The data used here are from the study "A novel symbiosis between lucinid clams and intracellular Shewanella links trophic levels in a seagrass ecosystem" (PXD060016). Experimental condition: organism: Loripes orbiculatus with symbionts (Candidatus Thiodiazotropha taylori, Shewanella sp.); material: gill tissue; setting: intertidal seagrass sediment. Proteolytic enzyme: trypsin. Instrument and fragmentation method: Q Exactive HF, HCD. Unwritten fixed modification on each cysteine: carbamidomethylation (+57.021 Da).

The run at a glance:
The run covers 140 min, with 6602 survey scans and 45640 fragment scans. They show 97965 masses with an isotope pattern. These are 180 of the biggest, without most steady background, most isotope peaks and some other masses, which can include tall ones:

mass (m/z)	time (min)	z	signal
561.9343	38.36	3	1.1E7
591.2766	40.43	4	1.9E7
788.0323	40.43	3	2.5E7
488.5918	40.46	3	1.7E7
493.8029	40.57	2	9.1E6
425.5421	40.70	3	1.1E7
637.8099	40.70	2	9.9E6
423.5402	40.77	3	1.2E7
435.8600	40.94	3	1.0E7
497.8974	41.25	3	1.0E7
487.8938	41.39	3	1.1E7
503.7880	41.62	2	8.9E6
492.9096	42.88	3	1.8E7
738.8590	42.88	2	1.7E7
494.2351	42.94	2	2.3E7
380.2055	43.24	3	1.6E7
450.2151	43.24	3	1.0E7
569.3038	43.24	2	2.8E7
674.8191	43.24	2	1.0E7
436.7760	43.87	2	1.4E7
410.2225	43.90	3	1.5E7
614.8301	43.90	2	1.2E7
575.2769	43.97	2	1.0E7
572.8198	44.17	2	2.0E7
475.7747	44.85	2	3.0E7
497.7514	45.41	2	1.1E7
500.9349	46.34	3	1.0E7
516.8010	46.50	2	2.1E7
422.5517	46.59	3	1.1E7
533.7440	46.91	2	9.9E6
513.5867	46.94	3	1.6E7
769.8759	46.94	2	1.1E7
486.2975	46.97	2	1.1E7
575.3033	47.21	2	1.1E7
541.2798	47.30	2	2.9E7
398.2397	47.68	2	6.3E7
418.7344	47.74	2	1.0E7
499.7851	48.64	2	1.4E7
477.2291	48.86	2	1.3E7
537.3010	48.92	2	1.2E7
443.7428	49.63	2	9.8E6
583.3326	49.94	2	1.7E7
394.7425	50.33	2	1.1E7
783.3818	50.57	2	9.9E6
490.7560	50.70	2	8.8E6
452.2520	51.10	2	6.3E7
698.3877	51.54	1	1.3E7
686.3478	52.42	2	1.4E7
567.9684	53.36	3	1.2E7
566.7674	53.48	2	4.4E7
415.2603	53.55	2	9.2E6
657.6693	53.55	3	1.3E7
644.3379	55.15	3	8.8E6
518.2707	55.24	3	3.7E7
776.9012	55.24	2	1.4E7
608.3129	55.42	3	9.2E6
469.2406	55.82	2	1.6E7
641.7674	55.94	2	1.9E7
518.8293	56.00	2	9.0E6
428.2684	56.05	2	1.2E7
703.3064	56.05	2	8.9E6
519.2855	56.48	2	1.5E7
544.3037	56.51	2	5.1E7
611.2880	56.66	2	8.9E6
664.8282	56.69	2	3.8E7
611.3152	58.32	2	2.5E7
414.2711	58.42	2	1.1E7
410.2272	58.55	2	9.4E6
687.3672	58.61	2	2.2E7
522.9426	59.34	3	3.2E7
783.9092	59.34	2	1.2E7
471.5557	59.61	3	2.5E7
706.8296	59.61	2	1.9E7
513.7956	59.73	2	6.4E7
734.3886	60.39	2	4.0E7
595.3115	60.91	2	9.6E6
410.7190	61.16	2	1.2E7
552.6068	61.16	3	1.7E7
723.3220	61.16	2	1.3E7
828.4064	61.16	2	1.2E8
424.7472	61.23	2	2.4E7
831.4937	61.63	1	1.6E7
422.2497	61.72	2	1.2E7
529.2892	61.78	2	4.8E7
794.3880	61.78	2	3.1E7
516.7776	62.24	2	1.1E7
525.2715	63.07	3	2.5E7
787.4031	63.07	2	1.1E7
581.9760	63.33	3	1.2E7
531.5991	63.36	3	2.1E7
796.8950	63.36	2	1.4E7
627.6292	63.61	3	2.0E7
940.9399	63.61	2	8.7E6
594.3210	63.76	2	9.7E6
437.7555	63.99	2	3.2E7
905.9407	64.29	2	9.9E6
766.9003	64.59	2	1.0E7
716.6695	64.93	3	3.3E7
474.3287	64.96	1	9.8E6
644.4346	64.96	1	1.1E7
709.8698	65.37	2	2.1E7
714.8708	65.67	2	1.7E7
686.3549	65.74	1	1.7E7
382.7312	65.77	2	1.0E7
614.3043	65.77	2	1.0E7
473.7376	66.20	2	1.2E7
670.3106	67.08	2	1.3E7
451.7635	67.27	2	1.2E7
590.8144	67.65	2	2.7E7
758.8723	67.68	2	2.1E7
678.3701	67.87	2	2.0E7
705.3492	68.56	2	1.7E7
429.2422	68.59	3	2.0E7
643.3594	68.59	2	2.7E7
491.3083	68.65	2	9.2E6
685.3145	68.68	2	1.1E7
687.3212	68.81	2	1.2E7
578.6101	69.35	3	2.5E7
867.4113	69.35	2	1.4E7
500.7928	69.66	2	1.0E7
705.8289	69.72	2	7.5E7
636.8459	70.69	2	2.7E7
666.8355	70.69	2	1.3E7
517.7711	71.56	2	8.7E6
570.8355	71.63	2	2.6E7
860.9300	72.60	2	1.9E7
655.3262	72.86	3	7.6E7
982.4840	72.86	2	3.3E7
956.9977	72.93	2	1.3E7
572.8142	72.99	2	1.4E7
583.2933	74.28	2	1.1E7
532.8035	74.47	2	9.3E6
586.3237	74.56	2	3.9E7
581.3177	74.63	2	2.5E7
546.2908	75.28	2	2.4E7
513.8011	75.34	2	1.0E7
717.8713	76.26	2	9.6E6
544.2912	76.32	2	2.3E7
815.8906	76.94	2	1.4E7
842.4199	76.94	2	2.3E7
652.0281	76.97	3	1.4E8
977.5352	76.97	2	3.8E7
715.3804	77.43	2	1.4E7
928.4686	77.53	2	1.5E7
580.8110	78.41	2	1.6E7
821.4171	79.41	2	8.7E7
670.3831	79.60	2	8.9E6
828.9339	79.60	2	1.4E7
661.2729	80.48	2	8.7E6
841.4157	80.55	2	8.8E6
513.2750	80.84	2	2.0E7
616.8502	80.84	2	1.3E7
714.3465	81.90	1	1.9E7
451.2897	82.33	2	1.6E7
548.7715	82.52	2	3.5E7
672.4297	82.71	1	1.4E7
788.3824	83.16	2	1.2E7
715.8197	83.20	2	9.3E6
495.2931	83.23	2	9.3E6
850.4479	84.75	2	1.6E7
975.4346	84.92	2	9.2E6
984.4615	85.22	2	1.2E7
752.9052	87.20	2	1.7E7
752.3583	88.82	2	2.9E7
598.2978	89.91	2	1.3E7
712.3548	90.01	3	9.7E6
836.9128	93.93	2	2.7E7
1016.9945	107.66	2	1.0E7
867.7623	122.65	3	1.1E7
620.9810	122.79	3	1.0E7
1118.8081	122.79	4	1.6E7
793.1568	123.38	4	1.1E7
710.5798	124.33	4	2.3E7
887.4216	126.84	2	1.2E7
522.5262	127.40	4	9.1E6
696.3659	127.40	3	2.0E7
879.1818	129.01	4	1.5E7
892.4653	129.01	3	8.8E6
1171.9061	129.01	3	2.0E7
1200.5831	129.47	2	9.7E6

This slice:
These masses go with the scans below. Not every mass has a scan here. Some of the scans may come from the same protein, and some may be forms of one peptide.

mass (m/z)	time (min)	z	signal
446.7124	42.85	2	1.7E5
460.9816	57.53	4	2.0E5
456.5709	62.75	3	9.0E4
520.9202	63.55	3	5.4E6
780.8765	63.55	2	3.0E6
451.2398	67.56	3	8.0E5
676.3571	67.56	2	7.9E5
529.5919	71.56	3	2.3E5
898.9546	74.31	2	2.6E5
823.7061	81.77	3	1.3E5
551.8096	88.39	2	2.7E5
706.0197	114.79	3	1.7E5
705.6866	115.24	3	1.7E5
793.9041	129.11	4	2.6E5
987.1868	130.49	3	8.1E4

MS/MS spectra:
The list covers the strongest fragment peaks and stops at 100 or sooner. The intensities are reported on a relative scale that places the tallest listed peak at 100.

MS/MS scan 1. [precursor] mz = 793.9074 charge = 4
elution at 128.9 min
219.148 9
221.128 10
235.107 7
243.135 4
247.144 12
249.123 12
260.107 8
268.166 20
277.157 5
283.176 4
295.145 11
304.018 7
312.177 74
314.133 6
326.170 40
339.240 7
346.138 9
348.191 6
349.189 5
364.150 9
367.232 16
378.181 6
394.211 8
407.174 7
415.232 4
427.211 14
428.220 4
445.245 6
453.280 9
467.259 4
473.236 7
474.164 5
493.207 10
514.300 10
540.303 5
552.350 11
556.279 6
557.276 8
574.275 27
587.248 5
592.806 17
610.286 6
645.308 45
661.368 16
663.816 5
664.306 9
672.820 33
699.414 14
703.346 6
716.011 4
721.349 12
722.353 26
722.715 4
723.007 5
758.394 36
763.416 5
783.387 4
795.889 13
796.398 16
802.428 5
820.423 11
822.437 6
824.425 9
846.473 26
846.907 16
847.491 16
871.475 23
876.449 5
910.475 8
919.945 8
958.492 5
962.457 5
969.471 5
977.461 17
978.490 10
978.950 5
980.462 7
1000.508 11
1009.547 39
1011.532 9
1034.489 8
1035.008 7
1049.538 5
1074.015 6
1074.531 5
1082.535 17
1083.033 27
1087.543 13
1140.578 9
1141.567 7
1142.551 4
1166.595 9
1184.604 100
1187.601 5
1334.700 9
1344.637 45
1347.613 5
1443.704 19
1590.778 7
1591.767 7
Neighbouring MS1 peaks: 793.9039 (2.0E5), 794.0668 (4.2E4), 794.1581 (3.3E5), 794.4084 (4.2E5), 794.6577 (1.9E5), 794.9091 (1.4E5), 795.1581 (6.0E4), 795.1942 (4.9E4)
Candidate: GKPAVVFFYPLDFTFVCPSELIAFDHR
Est. probability: 0.99
Competing matches: none
Source protein: Thioredoxin peroxidase (E2650_07845, A0A073KLA3, Shewanella xiamenensis)
Explained peaks: [(219.15, "int VF-CO"), (221.13, "int FT-CO"), (243.14, "int EL"), (247.14, "int VF"), (249.12, "int FT"), (260.11, "int VC"), (268.17, "b6-NH3++"), (283.18, "b3"), (295.15, "int FF"), (312.18, "y2"), (314.13, "int PSE"), (326.17, "int PLD"), (346.14, "int DFT-H2O"), (348.19, "int TFV"), (364.15, "int DFT"), (367.23, "int PAVV"), (394.21, "int VFF"), (407.17, "int FVC"), (415.23, "b8-NH3++"), (453.28, "b5"), (473.24, "int PLDF"), (474.16, "int CPSE"), (514.30, "int PAVVF"), (540.30, "int PSELI"), (552.35, "b6"), (557.28, "int VFFY"), (574.28, "y4"), (592.81, "y10++"), (645.31, "y5"), (661.37, "int PAVVFF"), (663.82, "y11-H2O++"), (664.31, "y11-NH3++"), (672.82, "y11++"), (699.41, "b7"), (721.35, "int PLDFTF"), (722.35, "y12++"), (758.39, "y6"), (795.89, "y13++"), (796.40, "y13++ 13C"), (871.48, "y7"), (919.95, "y15++"), (977.46, "y16++"), (1000.51, "y8"), (1009.55, "b9"), (1035.01, "b18-NH3++"), (1074.02, "y18-NH3++"), (1082.54, "y18++"), (1083.03, "y18++ 13C"), (1087.54, "y9"), (1142.55, "b20-H2O++"), (1166.60, "y10-H2O"), (1184.60, "y10"), (1334.70, "b12"), (1344.64, "y11"), (1443.70, "y12"), (1590.78, "y13")]

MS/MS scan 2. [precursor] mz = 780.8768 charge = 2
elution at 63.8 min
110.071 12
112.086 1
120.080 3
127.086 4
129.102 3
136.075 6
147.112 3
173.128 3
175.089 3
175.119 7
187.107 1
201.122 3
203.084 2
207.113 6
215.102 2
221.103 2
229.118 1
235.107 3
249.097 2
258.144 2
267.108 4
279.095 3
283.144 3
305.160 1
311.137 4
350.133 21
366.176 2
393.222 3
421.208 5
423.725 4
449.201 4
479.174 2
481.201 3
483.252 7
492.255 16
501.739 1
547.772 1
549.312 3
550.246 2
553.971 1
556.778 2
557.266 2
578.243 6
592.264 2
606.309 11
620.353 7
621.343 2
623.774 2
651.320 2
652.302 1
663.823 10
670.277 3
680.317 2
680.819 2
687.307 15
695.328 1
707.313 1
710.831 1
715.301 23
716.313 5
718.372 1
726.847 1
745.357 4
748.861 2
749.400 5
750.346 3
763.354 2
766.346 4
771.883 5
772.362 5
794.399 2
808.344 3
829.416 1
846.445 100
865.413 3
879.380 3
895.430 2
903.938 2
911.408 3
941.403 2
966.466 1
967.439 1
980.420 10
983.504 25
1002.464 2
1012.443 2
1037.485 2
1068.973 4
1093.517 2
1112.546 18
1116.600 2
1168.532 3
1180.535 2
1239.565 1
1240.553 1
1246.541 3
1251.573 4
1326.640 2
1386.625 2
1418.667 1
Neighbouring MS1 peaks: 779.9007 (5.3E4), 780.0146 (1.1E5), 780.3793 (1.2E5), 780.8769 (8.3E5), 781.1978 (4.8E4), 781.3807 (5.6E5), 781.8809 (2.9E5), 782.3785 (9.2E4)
Candidate: AYDVEHPEAGVAFR
Est. probability: 0.99
Competing matches: none
Source protein: Thioredoxin peroxidase (E2650_07845, A0A073KLA3, Shewanella xiamenensis)
Explained peaks: [(110.07, "H immonium"), (112.09, "R-NH3 immonium"), (120.08, "F immonium"), (136.08, "Y immonium"), (175.12, "y1"), (187.11, "int DV-CO"), (201.12, "int VE-CO"), (207.11, "a2"), (215.10, "int DV"), (229.12, "int VE"), (235.11, "b2"), (249.10, "int EH-H2O"), (267.11, "int EH"), (279.10, "int YD"), (305.16, "y2-NH3"), (350.13, "b3"), (366.18, "int VEH"), (393.22, "y3"), (421.21, "a4"), (423.73, "y8++"), (449.20, "b4"), (481.20, "int DVEH"), (483.25, "y9-H2O++"), (492.26, "y9++"), (547.77, "y10-H2O++"), (549.31, "y5"), (550.25, "a5"), (556.78, "y10++"), (578.24, "b5"), (606.31, "y11++"), (620.35, "y6"), (663.82, "y12++"), (687.31, "a6"), (715.30, "b6"), (745.36, "y13++"), (749.40, "y7"), (772.36, "precursor-NH3++"), (829.42, "y8-NH3"), (846.45, "y8"), (941.40, "b8"), (966.47, "y9-NH3"), (983.50, "y9"), (1012.44, "b9"), (1112.55, "y10"), (1168.53, "b11"), (1239.57, "b12"), (1326.64, "y12"), (1386.63, "b13")]

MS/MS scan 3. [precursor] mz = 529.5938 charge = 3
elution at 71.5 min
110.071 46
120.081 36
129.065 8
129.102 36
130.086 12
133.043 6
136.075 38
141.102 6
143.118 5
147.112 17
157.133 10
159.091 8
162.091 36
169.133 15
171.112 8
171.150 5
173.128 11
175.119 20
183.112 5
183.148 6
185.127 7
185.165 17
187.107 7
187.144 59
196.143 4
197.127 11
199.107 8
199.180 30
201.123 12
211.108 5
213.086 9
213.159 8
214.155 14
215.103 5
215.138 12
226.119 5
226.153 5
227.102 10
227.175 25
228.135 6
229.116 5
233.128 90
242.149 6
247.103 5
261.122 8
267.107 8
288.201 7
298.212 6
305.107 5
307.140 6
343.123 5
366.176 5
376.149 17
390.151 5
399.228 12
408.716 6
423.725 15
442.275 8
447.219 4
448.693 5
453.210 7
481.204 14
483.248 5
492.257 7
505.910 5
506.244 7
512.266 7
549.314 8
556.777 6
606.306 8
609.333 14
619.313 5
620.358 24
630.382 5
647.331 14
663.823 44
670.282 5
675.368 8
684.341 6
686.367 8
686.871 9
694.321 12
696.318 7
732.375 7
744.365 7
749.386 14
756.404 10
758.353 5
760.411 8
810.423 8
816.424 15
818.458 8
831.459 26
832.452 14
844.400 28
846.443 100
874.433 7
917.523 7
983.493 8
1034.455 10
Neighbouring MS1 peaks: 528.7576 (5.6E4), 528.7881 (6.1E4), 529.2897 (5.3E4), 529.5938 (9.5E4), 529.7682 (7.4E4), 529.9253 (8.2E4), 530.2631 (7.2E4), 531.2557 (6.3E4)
Compared with scan 2, this peptide measures about 26.02 Da heavier. Shared peaks include scan 2's y7, y8, y8++, y9, y9++, y10++, y11++ and y12++. Shifted by that mass: that scan's b2 to 261.12, b3 to 376.15.
Candidate: [Delta:H(2)C(2)]-AYDVEHPEAGVAFR
Est. probability: 0.75
Competing matches: other (0.25)
Source protein: Thioredoxin peroxidase (E2650_07845, A0A073KLA3, Shewanella xiamenensis), if the peptide is right
Explained peaks: [(110.07, "H immonium"), (120.08, "F immonium"), (136.08, "Y immonium"), (175.12, "y1"), (228.14, "int AGV"), (233.13, "a2"), (261.12, "b2"), (366.18, "int VEH"), (376.15, "b3"), (423.73, "y8++"), (481.20, "int DVEH"), (483.25, "y9-H2O++"), (492.26, "y9++"), (549.31, "y5"), (556.78, "y10++"), (606.31, "y11++"), (620.36, "y6"), (663.82, "y12++"), (732.38, "y7-NH3"), (749.39, "y7"), (846.44, "y8"), (983.49, "y9")]

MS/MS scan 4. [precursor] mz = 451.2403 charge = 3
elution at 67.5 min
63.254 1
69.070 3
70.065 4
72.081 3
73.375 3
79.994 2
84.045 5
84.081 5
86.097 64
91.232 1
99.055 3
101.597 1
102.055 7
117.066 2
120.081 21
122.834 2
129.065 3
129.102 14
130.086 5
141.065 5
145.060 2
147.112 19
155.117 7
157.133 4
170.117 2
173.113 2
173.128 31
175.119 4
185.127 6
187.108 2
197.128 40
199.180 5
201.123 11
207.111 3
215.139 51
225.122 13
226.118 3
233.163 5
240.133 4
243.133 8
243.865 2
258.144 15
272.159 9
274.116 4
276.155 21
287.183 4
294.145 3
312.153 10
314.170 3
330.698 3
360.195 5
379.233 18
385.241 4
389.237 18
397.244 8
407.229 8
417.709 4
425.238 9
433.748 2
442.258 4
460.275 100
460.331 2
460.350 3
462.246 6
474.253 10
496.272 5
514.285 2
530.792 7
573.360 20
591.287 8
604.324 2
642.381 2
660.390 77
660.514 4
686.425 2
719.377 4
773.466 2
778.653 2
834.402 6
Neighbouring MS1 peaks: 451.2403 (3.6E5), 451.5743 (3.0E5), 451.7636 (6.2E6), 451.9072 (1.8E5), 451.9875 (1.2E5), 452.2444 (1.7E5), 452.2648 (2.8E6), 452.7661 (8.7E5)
Candidate: GSFLIDKEGMVR
Est. probability: 0.99
Competing matches: none
Source protein: Thioredoxin peroxidase (E2650_07845, A0A073KLA3, Shewanella xiamenensis)
Explained peaks: [(72.08, "V immonium"), (84.05, "E-H2O immonium"), (84.08, "K-NH3 immonium"), (86.10, "L/I immonium"), (102.06, "E immonium"), (117.07, "a2"), (120.08, "F immonium"), (145.06, "b2"), (175.12, "y1"), (274.12, "b3-H2O"), (360.20, "y6++"), (417.71, "y7++"), (462.25, "y4"), (474.25, "y8++"), (530.79, "y9++"), (591.29, "y5"), (604.32, "y10++"), (719.38, "y6"), (834.40, "y7")]

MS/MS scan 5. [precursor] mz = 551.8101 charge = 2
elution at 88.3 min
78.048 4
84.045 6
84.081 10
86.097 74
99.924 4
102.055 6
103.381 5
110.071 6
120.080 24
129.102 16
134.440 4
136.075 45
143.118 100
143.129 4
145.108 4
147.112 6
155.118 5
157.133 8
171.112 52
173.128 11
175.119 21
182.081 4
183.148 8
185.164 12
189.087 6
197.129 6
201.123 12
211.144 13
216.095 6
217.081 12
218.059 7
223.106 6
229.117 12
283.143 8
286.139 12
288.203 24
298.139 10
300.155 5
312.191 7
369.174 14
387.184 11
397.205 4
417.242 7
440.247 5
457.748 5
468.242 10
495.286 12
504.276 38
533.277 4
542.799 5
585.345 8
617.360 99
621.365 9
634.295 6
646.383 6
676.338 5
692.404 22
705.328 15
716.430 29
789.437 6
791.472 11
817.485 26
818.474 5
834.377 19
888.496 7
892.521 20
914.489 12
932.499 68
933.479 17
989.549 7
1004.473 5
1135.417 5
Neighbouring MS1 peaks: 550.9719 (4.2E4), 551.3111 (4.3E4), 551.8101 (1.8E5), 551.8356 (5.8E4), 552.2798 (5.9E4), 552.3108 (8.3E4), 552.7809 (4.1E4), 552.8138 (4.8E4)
Candidate: GIDTVLSEIR
Est. probability: 0.99
Competing matches: none
Source protein: Large ribosomal subunit protein bL28 (rpmB, A0A9E4N524, Candidatus Thiodiazotropha)
Explained peaks: [(84.05, "E-H2O immonium"), (86.10, "L/I immonium"), (102.06, "E immonium"), (143.12, "a2"), (171.11, "b2"), (173.13, "int TV-CO"), (175.12, "y1"), (189.09, "int DT-CO"), (201.12, "int TV"), (217.08, "int DT"), (229.12, "int ID"), (286.14, "b3"), (288.20, "y2"), (369.17, "b4-H2O"), (387.18, "b4"), (417.24, "y3"), (457.75, "y8-H2O++"), (468.24, "b5-H2O"), (504.28, "y4"), (542.80, "precursor-H2O++"), (617.36, "y5"), (716.43, "y6"), (817.49, "y7"), (914.49, "y8-H2O"), (932.50, "y8")]
Probable co-eluting peptide: VAVEACVEAR (2+, m/z 552.28): y5 634.30, y6 705.33, y7 834.38, y9 1004.47

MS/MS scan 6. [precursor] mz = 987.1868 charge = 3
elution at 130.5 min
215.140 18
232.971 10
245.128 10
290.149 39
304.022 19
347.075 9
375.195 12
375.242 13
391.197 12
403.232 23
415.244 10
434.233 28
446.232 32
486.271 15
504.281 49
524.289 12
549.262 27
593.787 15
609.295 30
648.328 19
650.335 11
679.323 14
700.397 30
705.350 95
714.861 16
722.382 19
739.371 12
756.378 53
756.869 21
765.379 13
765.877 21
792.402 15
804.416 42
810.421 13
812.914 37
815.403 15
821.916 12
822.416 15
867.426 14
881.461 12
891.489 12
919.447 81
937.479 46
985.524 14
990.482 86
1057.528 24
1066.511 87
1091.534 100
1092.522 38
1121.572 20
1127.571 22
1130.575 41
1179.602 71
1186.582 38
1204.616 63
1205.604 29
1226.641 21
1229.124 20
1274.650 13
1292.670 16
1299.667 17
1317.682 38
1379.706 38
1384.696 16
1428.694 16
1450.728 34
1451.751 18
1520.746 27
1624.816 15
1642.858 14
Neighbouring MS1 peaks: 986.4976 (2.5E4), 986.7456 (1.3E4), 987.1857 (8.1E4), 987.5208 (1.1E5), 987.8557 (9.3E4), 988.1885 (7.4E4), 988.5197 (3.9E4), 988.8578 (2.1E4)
Candidate: KTIDEDLLEELETLLLTADVGVDATSR
Est. probability: 0.99
Competing matches: none
Source protein: Signal recognition particle receptor FtsY (ftsY, A0A9E4KCT4, Candidatus Thiodiazotropha)
Explained peaks: [(215.14, "int TI"), (245.13, "y2-NH3"), (434.23, "y4"), (549.26, "y5"), (593.79, "b10++"), (648.33, "y6"), (650.34, "b11++"), (705.35, "y7"), (714.86, "b12++"), (756.38, "b13-H2O++"), (756.87, "b13-NH3++"), (765.38, "b13++"), (765.88, "b13++ 13C"), (804.42, "y8"), (812.91, "b14-H2O++"), (815.40, "b7"), (821.92, "b14++"), (822.42, "y16-NH3++"), (919.45, "y9"), (985.52, "b17++"), (990.48, "y10"), (1057.53, "b9"), (1091.53, "y11"), (1186.58, "b10"), (1204.62, "y12"), (1299.67, "b11"), (1317.68, "y13"), (1384.70, "b26-NH3++"), (1428.69, "b12"), (1624.82, "b14-H2O"), (1642.86, "b14")]

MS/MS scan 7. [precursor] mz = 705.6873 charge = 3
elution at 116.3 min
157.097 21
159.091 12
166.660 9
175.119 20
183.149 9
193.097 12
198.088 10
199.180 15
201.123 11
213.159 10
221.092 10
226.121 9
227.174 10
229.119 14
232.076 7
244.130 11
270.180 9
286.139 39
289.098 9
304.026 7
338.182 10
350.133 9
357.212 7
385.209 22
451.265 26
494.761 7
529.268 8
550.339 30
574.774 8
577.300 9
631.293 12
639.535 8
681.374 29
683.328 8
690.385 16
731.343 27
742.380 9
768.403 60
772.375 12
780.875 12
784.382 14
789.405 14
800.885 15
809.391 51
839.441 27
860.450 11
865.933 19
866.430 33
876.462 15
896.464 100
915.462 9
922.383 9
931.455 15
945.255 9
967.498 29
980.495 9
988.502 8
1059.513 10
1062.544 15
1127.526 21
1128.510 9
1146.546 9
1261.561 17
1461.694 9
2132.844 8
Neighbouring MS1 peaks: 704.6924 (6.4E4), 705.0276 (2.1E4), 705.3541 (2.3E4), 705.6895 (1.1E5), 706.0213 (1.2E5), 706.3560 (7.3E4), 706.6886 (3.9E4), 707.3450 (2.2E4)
Candidate: GVEVIGVSIDSQFTHNAWR
Est. probability: 0.90
Competing matches: none
Source protein: Thioredoxin peroxidase (E2650_07845, A0A073KLA3, Shewanella xiamenensis)
Explained peaks: [(157.10, "b2"), (159.09, "W immonium"), (175.12, "y1"), (244.13, "int GVS"), (270.18, "int VIG"), (286.14, "b3"), (357.21, "a4"), (385.21, "b4"), (631.29, "y10++"), (683.33, "y5"), (731.34, "y12++"), (772.38, "y13-NH3++"), (780.88, "y13++"), (784.38, "y6"), (800.89, "y14-NH3++"), (809.39, "y14++"), (865.93, "y15++"), (866.43, "y15++ 13C"), (915.46, "y16++"), (931.46, "y7"), (1059.51, "y8"), (1146.55, "y9"), (1261.56, "y10"), (1461.69, "y12")]
Probable co-eluting peptide: LLGLDNYAQCAGASMVIYR (3+, m/z 705.68): b2 227.17, y2 338.18, y3 451.27, y5 681.37, y6 768.40, y7 839.44, b8 860.45, y8 896.46, y9 967.50, b9 988.50, y10 1127.53

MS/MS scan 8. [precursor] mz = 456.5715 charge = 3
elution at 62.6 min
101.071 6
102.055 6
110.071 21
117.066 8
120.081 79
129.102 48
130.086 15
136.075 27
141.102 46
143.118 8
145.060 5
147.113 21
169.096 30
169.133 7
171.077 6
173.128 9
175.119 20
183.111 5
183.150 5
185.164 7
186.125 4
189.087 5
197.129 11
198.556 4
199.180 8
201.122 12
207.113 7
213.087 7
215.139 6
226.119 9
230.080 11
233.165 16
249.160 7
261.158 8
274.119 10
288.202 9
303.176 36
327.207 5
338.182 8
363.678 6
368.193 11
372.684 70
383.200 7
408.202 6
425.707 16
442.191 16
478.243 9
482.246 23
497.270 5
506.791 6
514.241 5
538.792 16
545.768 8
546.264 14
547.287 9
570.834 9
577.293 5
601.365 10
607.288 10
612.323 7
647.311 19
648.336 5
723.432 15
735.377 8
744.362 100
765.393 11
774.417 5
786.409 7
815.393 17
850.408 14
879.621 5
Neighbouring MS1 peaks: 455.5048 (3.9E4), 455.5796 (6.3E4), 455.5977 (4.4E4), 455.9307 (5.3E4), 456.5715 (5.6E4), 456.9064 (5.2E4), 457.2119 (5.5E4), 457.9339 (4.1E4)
Relative to scan 4, this peptide measures about 15.99 Da heavier. Recurring here: that scan's b2 and y1. Shifted by that mass, divided by the ion's charge: that scan's y4 to 478.24, y5 to 607.29, y6 to 735.38, y6++ to 368.19, y7 to 850.41.
Candidate: GSFLIDKEGM[Oxidation]VR
Est. probability: 0.99
Competing matches: none
Source protein: Thioredoxin peroxidase (E2650_07845, A0A073KLA3, Shewanella xiamenensis)
Explained peaks: [(102.06, "E immonium"), (117.07, "a2"), (120.08, "F immonium"), (145.06, "b2"), (175.12, "y1"), (274.12, "b3-H2O"), (368.19, "y6++"), (425.71, "y7++"), (478.24, "y4"), (482.25, "y8++"), (506.79, "y9-CH4SO++"), (538.79, "y9++"), (607.29, "y5"), (612.32, "y10++"), (735.38, "y6"), (786.41, "y7-CH4SO"), (850.41, "y7")]

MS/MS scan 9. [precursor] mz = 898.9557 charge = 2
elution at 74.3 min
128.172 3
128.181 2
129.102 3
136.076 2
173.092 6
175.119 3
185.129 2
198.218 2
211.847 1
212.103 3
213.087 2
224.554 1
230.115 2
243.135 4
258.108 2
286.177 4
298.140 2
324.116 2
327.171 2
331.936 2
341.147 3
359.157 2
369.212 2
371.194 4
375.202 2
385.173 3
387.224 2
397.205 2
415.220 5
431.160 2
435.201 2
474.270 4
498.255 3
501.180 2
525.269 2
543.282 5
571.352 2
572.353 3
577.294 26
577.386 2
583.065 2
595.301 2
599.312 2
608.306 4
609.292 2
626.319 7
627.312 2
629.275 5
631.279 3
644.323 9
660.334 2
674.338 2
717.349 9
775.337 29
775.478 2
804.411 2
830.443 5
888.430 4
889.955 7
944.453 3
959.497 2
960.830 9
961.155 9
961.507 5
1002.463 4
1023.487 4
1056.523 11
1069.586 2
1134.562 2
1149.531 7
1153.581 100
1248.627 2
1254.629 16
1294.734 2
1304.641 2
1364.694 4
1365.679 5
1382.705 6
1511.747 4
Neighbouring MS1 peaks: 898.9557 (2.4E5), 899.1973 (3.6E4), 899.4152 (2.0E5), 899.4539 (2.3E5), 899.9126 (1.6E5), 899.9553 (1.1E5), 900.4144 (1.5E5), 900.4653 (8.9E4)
Candidate: TALEQTPPELGADVAER
Est. probability: 0.99
Competing matches: none
Source protein: Cell shape-determining protein MreB (mreB, A0A944MA38, Candidatus Thiodiazotropha)
Explained peaks: [(173.09, "b2"), (175.12, "y1"), (185.13, "int AL"), (212.10, "int QT-H2O"), (230.12, "int QT"), (243.14, "int LE"), (258.11, "int EQ"), (286.18, "b3"), (341.15, "int EQT-H2O"), (359.16, "int EQT"), (371.19, "int LEQ"), (375.20, "y3"), (387.22, "a4"), (397.21, "b4-H2O"), (415.22, "b4"), (474.27, "y4"), (525.27, "b5-H2O"), (543.28, "b5"), (577.29, "y11++"), (626.32, "b6-H2O"), (644.32, "b6"), (660.33, "y6"), (717.35, "y7"), (804.41, "y15-NH3++"), (830.44, "y8"), (889.96, "precursor-H2O++"), (959.50, "y9"), (1056.52, "y10"), (1153.58, "y11"), (1254.63, "y12"), (1364.69, "y13-H2O"), (1365.68, "y13-NH3"), (1382.71, "y13"), (1511.75, "y14")]

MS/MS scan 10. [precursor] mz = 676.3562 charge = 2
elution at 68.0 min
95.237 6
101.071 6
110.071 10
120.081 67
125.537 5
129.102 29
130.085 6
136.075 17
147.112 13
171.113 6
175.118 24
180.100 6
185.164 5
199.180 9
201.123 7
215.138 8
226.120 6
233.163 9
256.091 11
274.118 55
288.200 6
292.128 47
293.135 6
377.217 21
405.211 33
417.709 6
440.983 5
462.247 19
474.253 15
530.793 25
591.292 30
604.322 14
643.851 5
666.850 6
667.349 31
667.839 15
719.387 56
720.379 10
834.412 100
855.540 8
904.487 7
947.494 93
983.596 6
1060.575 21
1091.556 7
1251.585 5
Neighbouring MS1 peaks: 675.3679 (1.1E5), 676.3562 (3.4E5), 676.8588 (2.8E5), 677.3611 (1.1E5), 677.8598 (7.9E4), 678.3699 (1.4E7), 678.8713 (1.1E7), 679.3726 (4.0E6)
The same neutral mass as scan 4, in a different charge state. Recurring here: scan 4's y1, y4, y5, y6, y7, y7++, y9++ and y10++.
Candidate: GSFLIDKEGMVR
Est. probability: 0.99
Competing matches: none
Source protein: Thioredoxin peroxidase (E2650_07845, A0A073KLA3, Shewanella xiamenensis)
Explained peaks: [(120.08, "F immonium"), (175.12, "y1"), (274.12, "b3-H2O"), (292.13, "b3"), (377.22, "a4"), (405.21, "b4"), (417.71, "y7++"), (462.25, "y4"), (474.25, "b9++"), (530.79, "y9++"), (591.29, "y5"), (604.32, "y10++"), (667.35, "precursor-H2O++"), (667.84, "precursor-NH3++"), (719.39, "y6"), (834.41, "y7"), (947.49, "b9"), (1060.58, "y9")]

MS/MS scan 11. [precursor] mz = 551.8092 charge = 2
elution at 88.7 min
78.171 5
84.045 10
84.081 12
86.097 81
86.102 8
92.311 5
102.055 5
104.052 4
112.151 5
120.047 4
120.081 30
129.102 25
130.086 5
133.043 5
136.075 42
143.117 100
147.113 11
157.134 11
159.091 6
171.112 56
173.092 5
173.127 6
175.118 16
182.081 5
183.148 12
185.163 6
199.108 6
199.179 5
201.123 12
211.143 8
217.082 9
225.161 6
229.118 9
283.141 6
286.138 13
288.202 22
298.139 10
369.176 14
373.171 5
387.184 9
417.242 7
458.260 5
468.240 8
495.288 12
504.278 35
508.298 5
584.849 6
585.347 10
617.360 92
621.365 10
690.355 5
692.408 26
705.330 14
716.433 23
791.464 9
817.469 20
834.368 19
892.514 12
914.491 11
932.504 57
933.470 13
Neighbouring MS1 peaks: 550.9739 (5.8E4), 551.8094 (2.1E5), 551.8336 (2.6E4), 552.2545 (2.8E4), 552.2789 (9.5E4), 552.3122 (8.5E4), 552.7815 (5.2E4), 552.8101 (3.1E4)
Same precursor as scan 5 and at about the same time. Recurring here: that scan's y1, y2, y3, y4, y5, y6, y7 and y8.
Candidate: GIDTVLSEIR
Est. probability: 0.99
Competing matches: none
Source protein: Large ribosomal subunit protein bL28 (rpmB, A0A9E4N524, Candidatus Thiodiazotropha)
Explained peaks: [(84.05, "E-H2O immonium"), (86.10, "L/I immonium"), (102.06, "E immonium"), (143.12, "a2"), (171.11, "b2"), (173.13, "int TV-CO"), (175.12, "y1"), (201.12, "int TV"), (217.08, "int DT"), (229.12, "int ID"), (286.14, "b3"), (288.20, "y2"), (369.18, "b4-H2O"), (387.18, "b4"), (417.24, "y3"), (468.24, "b5-H2O"), (504.28, "y4"), (617.36, "y5"), (716.43, "y6"), (817.47, "y7"), (914.49, "y8-H2O"), (932.50, "y8")]

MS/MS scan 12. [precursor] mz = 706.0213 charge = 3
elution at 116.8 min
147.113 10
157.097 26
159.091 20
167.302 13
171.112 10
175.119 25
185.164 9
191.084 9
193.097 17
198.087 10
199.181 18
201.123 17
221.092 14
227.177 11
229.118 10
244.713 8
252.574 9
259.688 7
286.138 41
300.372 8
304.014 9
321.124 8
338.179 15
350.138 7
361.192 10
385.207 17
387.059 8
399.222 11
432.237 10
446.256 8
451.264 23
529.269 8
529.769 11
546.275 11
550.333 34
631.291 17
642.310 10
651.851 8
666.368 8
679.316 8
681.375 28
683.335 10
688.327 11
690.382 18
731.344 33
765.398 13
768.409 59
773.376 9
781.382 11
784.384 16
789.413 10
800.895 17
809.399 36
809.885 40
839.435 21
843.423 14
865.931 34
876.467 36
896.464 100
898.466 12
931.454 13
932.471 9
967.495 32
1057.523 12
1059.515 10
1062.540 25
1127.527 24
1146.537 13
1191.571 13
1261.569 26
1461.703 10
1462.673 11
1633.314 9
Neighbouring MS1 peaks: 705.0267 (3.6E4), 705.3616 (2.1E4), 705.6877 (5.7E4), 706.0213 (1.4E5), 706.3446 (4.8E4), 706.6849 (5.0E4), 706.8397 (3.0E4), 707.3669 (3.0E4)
Candidate: GVEVIGVSIDSQFTHNAWR at M+1
Est. probability: 0.90
Competing matches: none
Source protein: Thioredoxin peroxidase (E2650_07845, A0A073KLA3, Shewanella xiamenensis)
Explained peaks: [(157.10, "b2"), (159.09, "W immonium"), (175.12, "y1"), (286.14, "b3"), (361.19, "y2"), (385.21, "b4"), (399.22, "int EVIG"), (432.24, "y3"), (546.28, "y4"), (631.29, "y10++"), (679.32, "y11-NH3++"), (683.34, "y5"), (731.34, "y12++"), (784.38, "y6"), (809.40, "y14++"), (865.93, "y15++"), (931.45, "y7"), (1059.52, "y8"), (1146.54, "y9"), (1261.57, "y10"), (1461.70, "y12")]

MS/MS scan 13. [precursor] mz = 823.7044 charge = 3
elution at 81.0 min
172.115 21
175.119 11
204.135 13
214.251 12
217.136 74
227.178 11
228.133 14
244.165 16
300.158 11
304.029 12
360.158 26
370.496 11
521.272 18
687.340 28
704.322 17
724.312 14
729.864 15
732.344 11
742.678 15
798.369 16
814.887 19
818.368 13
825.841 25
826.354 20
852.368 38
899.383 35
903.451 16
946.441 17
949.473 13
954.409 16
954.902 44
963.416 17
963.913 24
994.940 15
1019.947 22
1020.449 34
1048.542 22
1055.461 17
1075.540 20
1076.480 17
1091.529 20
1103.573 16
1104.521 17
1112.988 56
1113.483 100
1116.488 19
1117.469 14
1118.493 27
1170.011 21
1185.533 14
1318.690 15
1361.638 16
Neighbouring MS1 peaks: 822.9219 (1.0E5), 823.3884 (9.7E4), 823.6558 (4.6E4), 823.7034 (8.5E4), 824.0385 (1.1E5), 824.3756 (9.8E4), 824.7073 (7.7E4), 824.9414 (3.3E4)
Candidate: MIDALQFHEEHGDVCPAGWEK
Est. probability: 0.90
Competing matches: none
Source protein: Thioredoxin peroxidase (E2650_07845, A0A073KLA3, Shewanella xiamenensis)
Explained peaks: [(217.14, "a2"), (360.16, "b3"), (687.34, "y6"), (825.84, "y14++"), (899.38, "y15++"), (946.44, "y8"), (954.41, "y16-H2O++"), (954.90, "y16-NH3++"), (963.42, "y16++"), (963.91, "y16++ 13C"), (1019.95, "y17++"), (1020.45, "y17++ 13C"), (1055.46, "y18++"), (1112.99, "y19++"), (1113.48, "y19++ 13C"), (1118.49, "y10")]

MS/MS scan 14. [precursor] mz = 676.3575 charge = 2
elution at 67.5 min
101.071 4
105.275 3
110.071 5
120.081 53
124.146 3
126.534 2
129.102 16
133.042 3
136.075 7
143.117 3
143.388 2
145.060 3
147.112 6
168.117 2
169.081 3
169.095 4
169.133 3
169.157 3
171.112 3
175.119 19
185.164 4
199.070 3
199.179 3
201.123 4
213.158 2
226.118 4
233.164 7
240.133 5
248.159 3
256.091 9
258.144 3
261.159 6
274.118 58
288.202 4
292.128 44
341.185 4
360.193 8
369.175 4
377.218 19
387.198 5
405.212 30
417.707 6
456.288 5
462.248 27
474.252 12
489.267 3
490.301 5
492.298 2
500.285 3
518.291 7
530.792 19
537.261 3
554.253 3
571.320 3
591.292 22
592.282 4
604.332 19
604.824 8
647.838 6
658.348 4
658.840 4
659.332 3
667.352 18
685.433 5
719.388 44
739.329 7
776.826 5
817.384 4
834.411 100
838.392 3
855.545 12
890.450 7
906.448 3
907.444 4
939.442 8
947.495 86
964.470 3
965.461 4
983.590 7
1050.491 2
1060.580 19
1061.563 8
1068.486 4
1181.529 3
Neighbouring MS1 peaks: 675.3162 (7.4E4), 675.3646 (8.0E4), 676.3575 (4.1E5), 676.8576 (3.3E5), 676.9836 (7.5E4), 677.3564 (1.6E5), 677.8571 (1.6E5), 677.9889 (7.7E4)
Same neutral mass as scan 4, in a different charge state and at about the same time. The peaks in common include that scan's y4, y5, y6, y6++, y7, y7++, y9++ and y10++.
Candidate: GSFLIDKEGMVR
Est. probability: 0.99
Competing matches: none
Source protein: Thioredoxin peroxidase (E2650_07845, A0A073KLA3, Shewanella xiamenensis)
Explained peaks: [(120.08, "F immonium"), (145.06, "b2"), (175.12, "y1"), (233.16, "int FL-CO"), (240.13, "int KE-H2O"), (258.14, "int KE"), (261.16, "int FL"), (274.12, "b3-H2O"), (292.13, "b3"), (360.19, "y6++"), (377.22, "a4"), (387.20, "b4-H2O"), (405.21, "b4"), (417.71, "y7++"), (462.25, "y4"), (474.25, "b9++"), (489.27, "int FLID"), (490.30, "a5"), (500.29, "b5-H2O"), (518.29, "b5"), (530.79, "y9++"), (591.29, "y5"), (604.33, "y10++"), (647.84, "y11++"), (667.35, "precursor-H2O++"), (719.39, "y6"), (817.38, "y7-NH3"), (834.41, "y7"), (890.45, "b8"), (947.50, "b9"), (1060.58, "y9")]

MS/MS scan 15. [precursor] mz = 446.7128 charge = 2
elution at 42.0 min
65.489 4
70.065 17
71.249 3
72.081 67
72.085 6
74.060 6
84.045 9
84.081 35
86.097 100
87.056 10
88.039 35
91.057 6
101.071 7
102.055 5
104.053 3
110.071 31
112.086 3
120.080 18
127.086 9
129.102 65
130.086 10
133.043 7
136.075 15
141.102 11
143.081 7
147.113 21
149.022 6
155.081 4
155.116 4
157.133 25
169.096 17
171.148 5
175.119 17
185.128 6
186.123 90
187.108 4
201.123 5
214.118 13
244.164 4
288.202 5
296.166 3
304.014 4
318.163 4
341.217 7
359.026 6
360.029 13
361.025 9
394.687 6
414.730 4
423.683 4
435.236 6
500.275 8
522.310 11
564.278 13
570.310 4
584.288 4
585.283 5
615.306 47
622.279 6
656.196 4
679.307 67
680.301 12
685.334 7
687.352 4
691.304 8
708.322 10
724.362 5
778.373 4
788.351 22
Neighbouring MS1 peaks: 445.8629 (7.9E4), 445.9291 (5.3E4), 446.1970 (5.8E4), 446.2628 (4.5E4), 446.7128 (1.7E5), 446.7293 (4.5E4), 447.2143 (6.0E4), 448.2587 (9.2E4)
Candidate: NVDEM[Oxidation]LR
Est. probability: 0.95
Competing matches: none
Source protein: Thioredoxin peroxidase (E2650_07845, A0A073KLA3, Shewanella xiamenensis)
Explained peaks: [(72.08, "V immonium"), (84.05, "E-H2O immonium"), (86.10, "L/I immonium"), (87.06, "a1"), (88.04, "D immonium"), (102.06, "E immonium"), (104.05, "M immonium"), (112.09, "R-NH3 immonium"), (175.12, "y1"), (186.12, "a2"), (214.12, "b2"), (288.20, "y2"), (435.24, "y3"), (564.28, "y4"), (615.31, "y5-CH4SO"), (679.31, "y5"), (778.37, "y6")]

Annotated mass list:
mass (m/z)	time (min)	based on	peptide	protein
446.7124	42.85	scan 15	NVDEM[Oxidation]LR	Thioredoxin peroxidase (A0A073KLA3)
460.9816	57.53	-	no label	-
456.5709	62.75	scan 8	GSFLIDKEGM[Oxidation]VR	Thioredoxin peroxidase (A0A073KLA3)
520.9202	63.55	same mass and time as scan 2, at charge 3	AYDVEHPEAGVAFR	Thioredoxin peroxidase (A0A073KLA3)
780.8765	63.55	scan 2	AYDVEHPEAGVAFR	Thioredoxin peroxidase (A0A073KLA3)
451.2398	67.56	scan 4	GSFLIDKEGMVR	Thioredoxin peroxidase (A0A073KLA3)
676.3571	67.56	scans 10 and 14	GSFLIDKEGMVR	Thioredoxin peroxidase (A0A073KLA3)
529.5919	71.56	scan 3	[Delta:H(2)C(2)]-AYDVEHPEAGVAFR (uncertain)	Thioredoxin peroxidase (A0A073KLA3), if the peptide is right
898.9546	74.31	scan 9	TALEQTPPELGADVAER	mreB
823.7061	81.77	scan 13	MIDALQFHEEHGDVCPAGWEK	Thioredoxin peroxidase (A0A073KLA3)
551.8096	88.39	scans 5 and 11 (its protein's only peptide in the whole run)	GIDTVLSEIR	rpmB (rests on one peptide)
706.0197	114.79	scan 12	GVEVIGVSIDSQFTHNAWR at M+1	Thioredoxin peroxidase (A0A073KLA3)
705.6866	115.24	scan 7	GVEVIGVSIDSQFTHNAWR	Thioredoxin peroxidase (A0A073KLA3)
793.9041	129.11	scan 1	GKPAVVFFYPLDFTFVCPSELIAFDHR	Thioredoxin peroxidase (A0A073KLA3)
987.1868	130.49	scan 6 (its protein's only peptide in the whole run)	KTIDEDLLEELETLLLTADVGVDATSR	ftsY (rests on one peptide)

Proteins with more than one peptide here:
- Scans 1, 2, 4, 7, 8, 10, 12, 13, 14 and 15: 6 peptides of Thioredoxin peroxidase (E2650_07845, A0A073KLA3, Shewanella xiamenensis). These scans cover residues 35-61, 69-87, 114-139 and 151-178 of its 201 residues. Scan 3 may belong here too.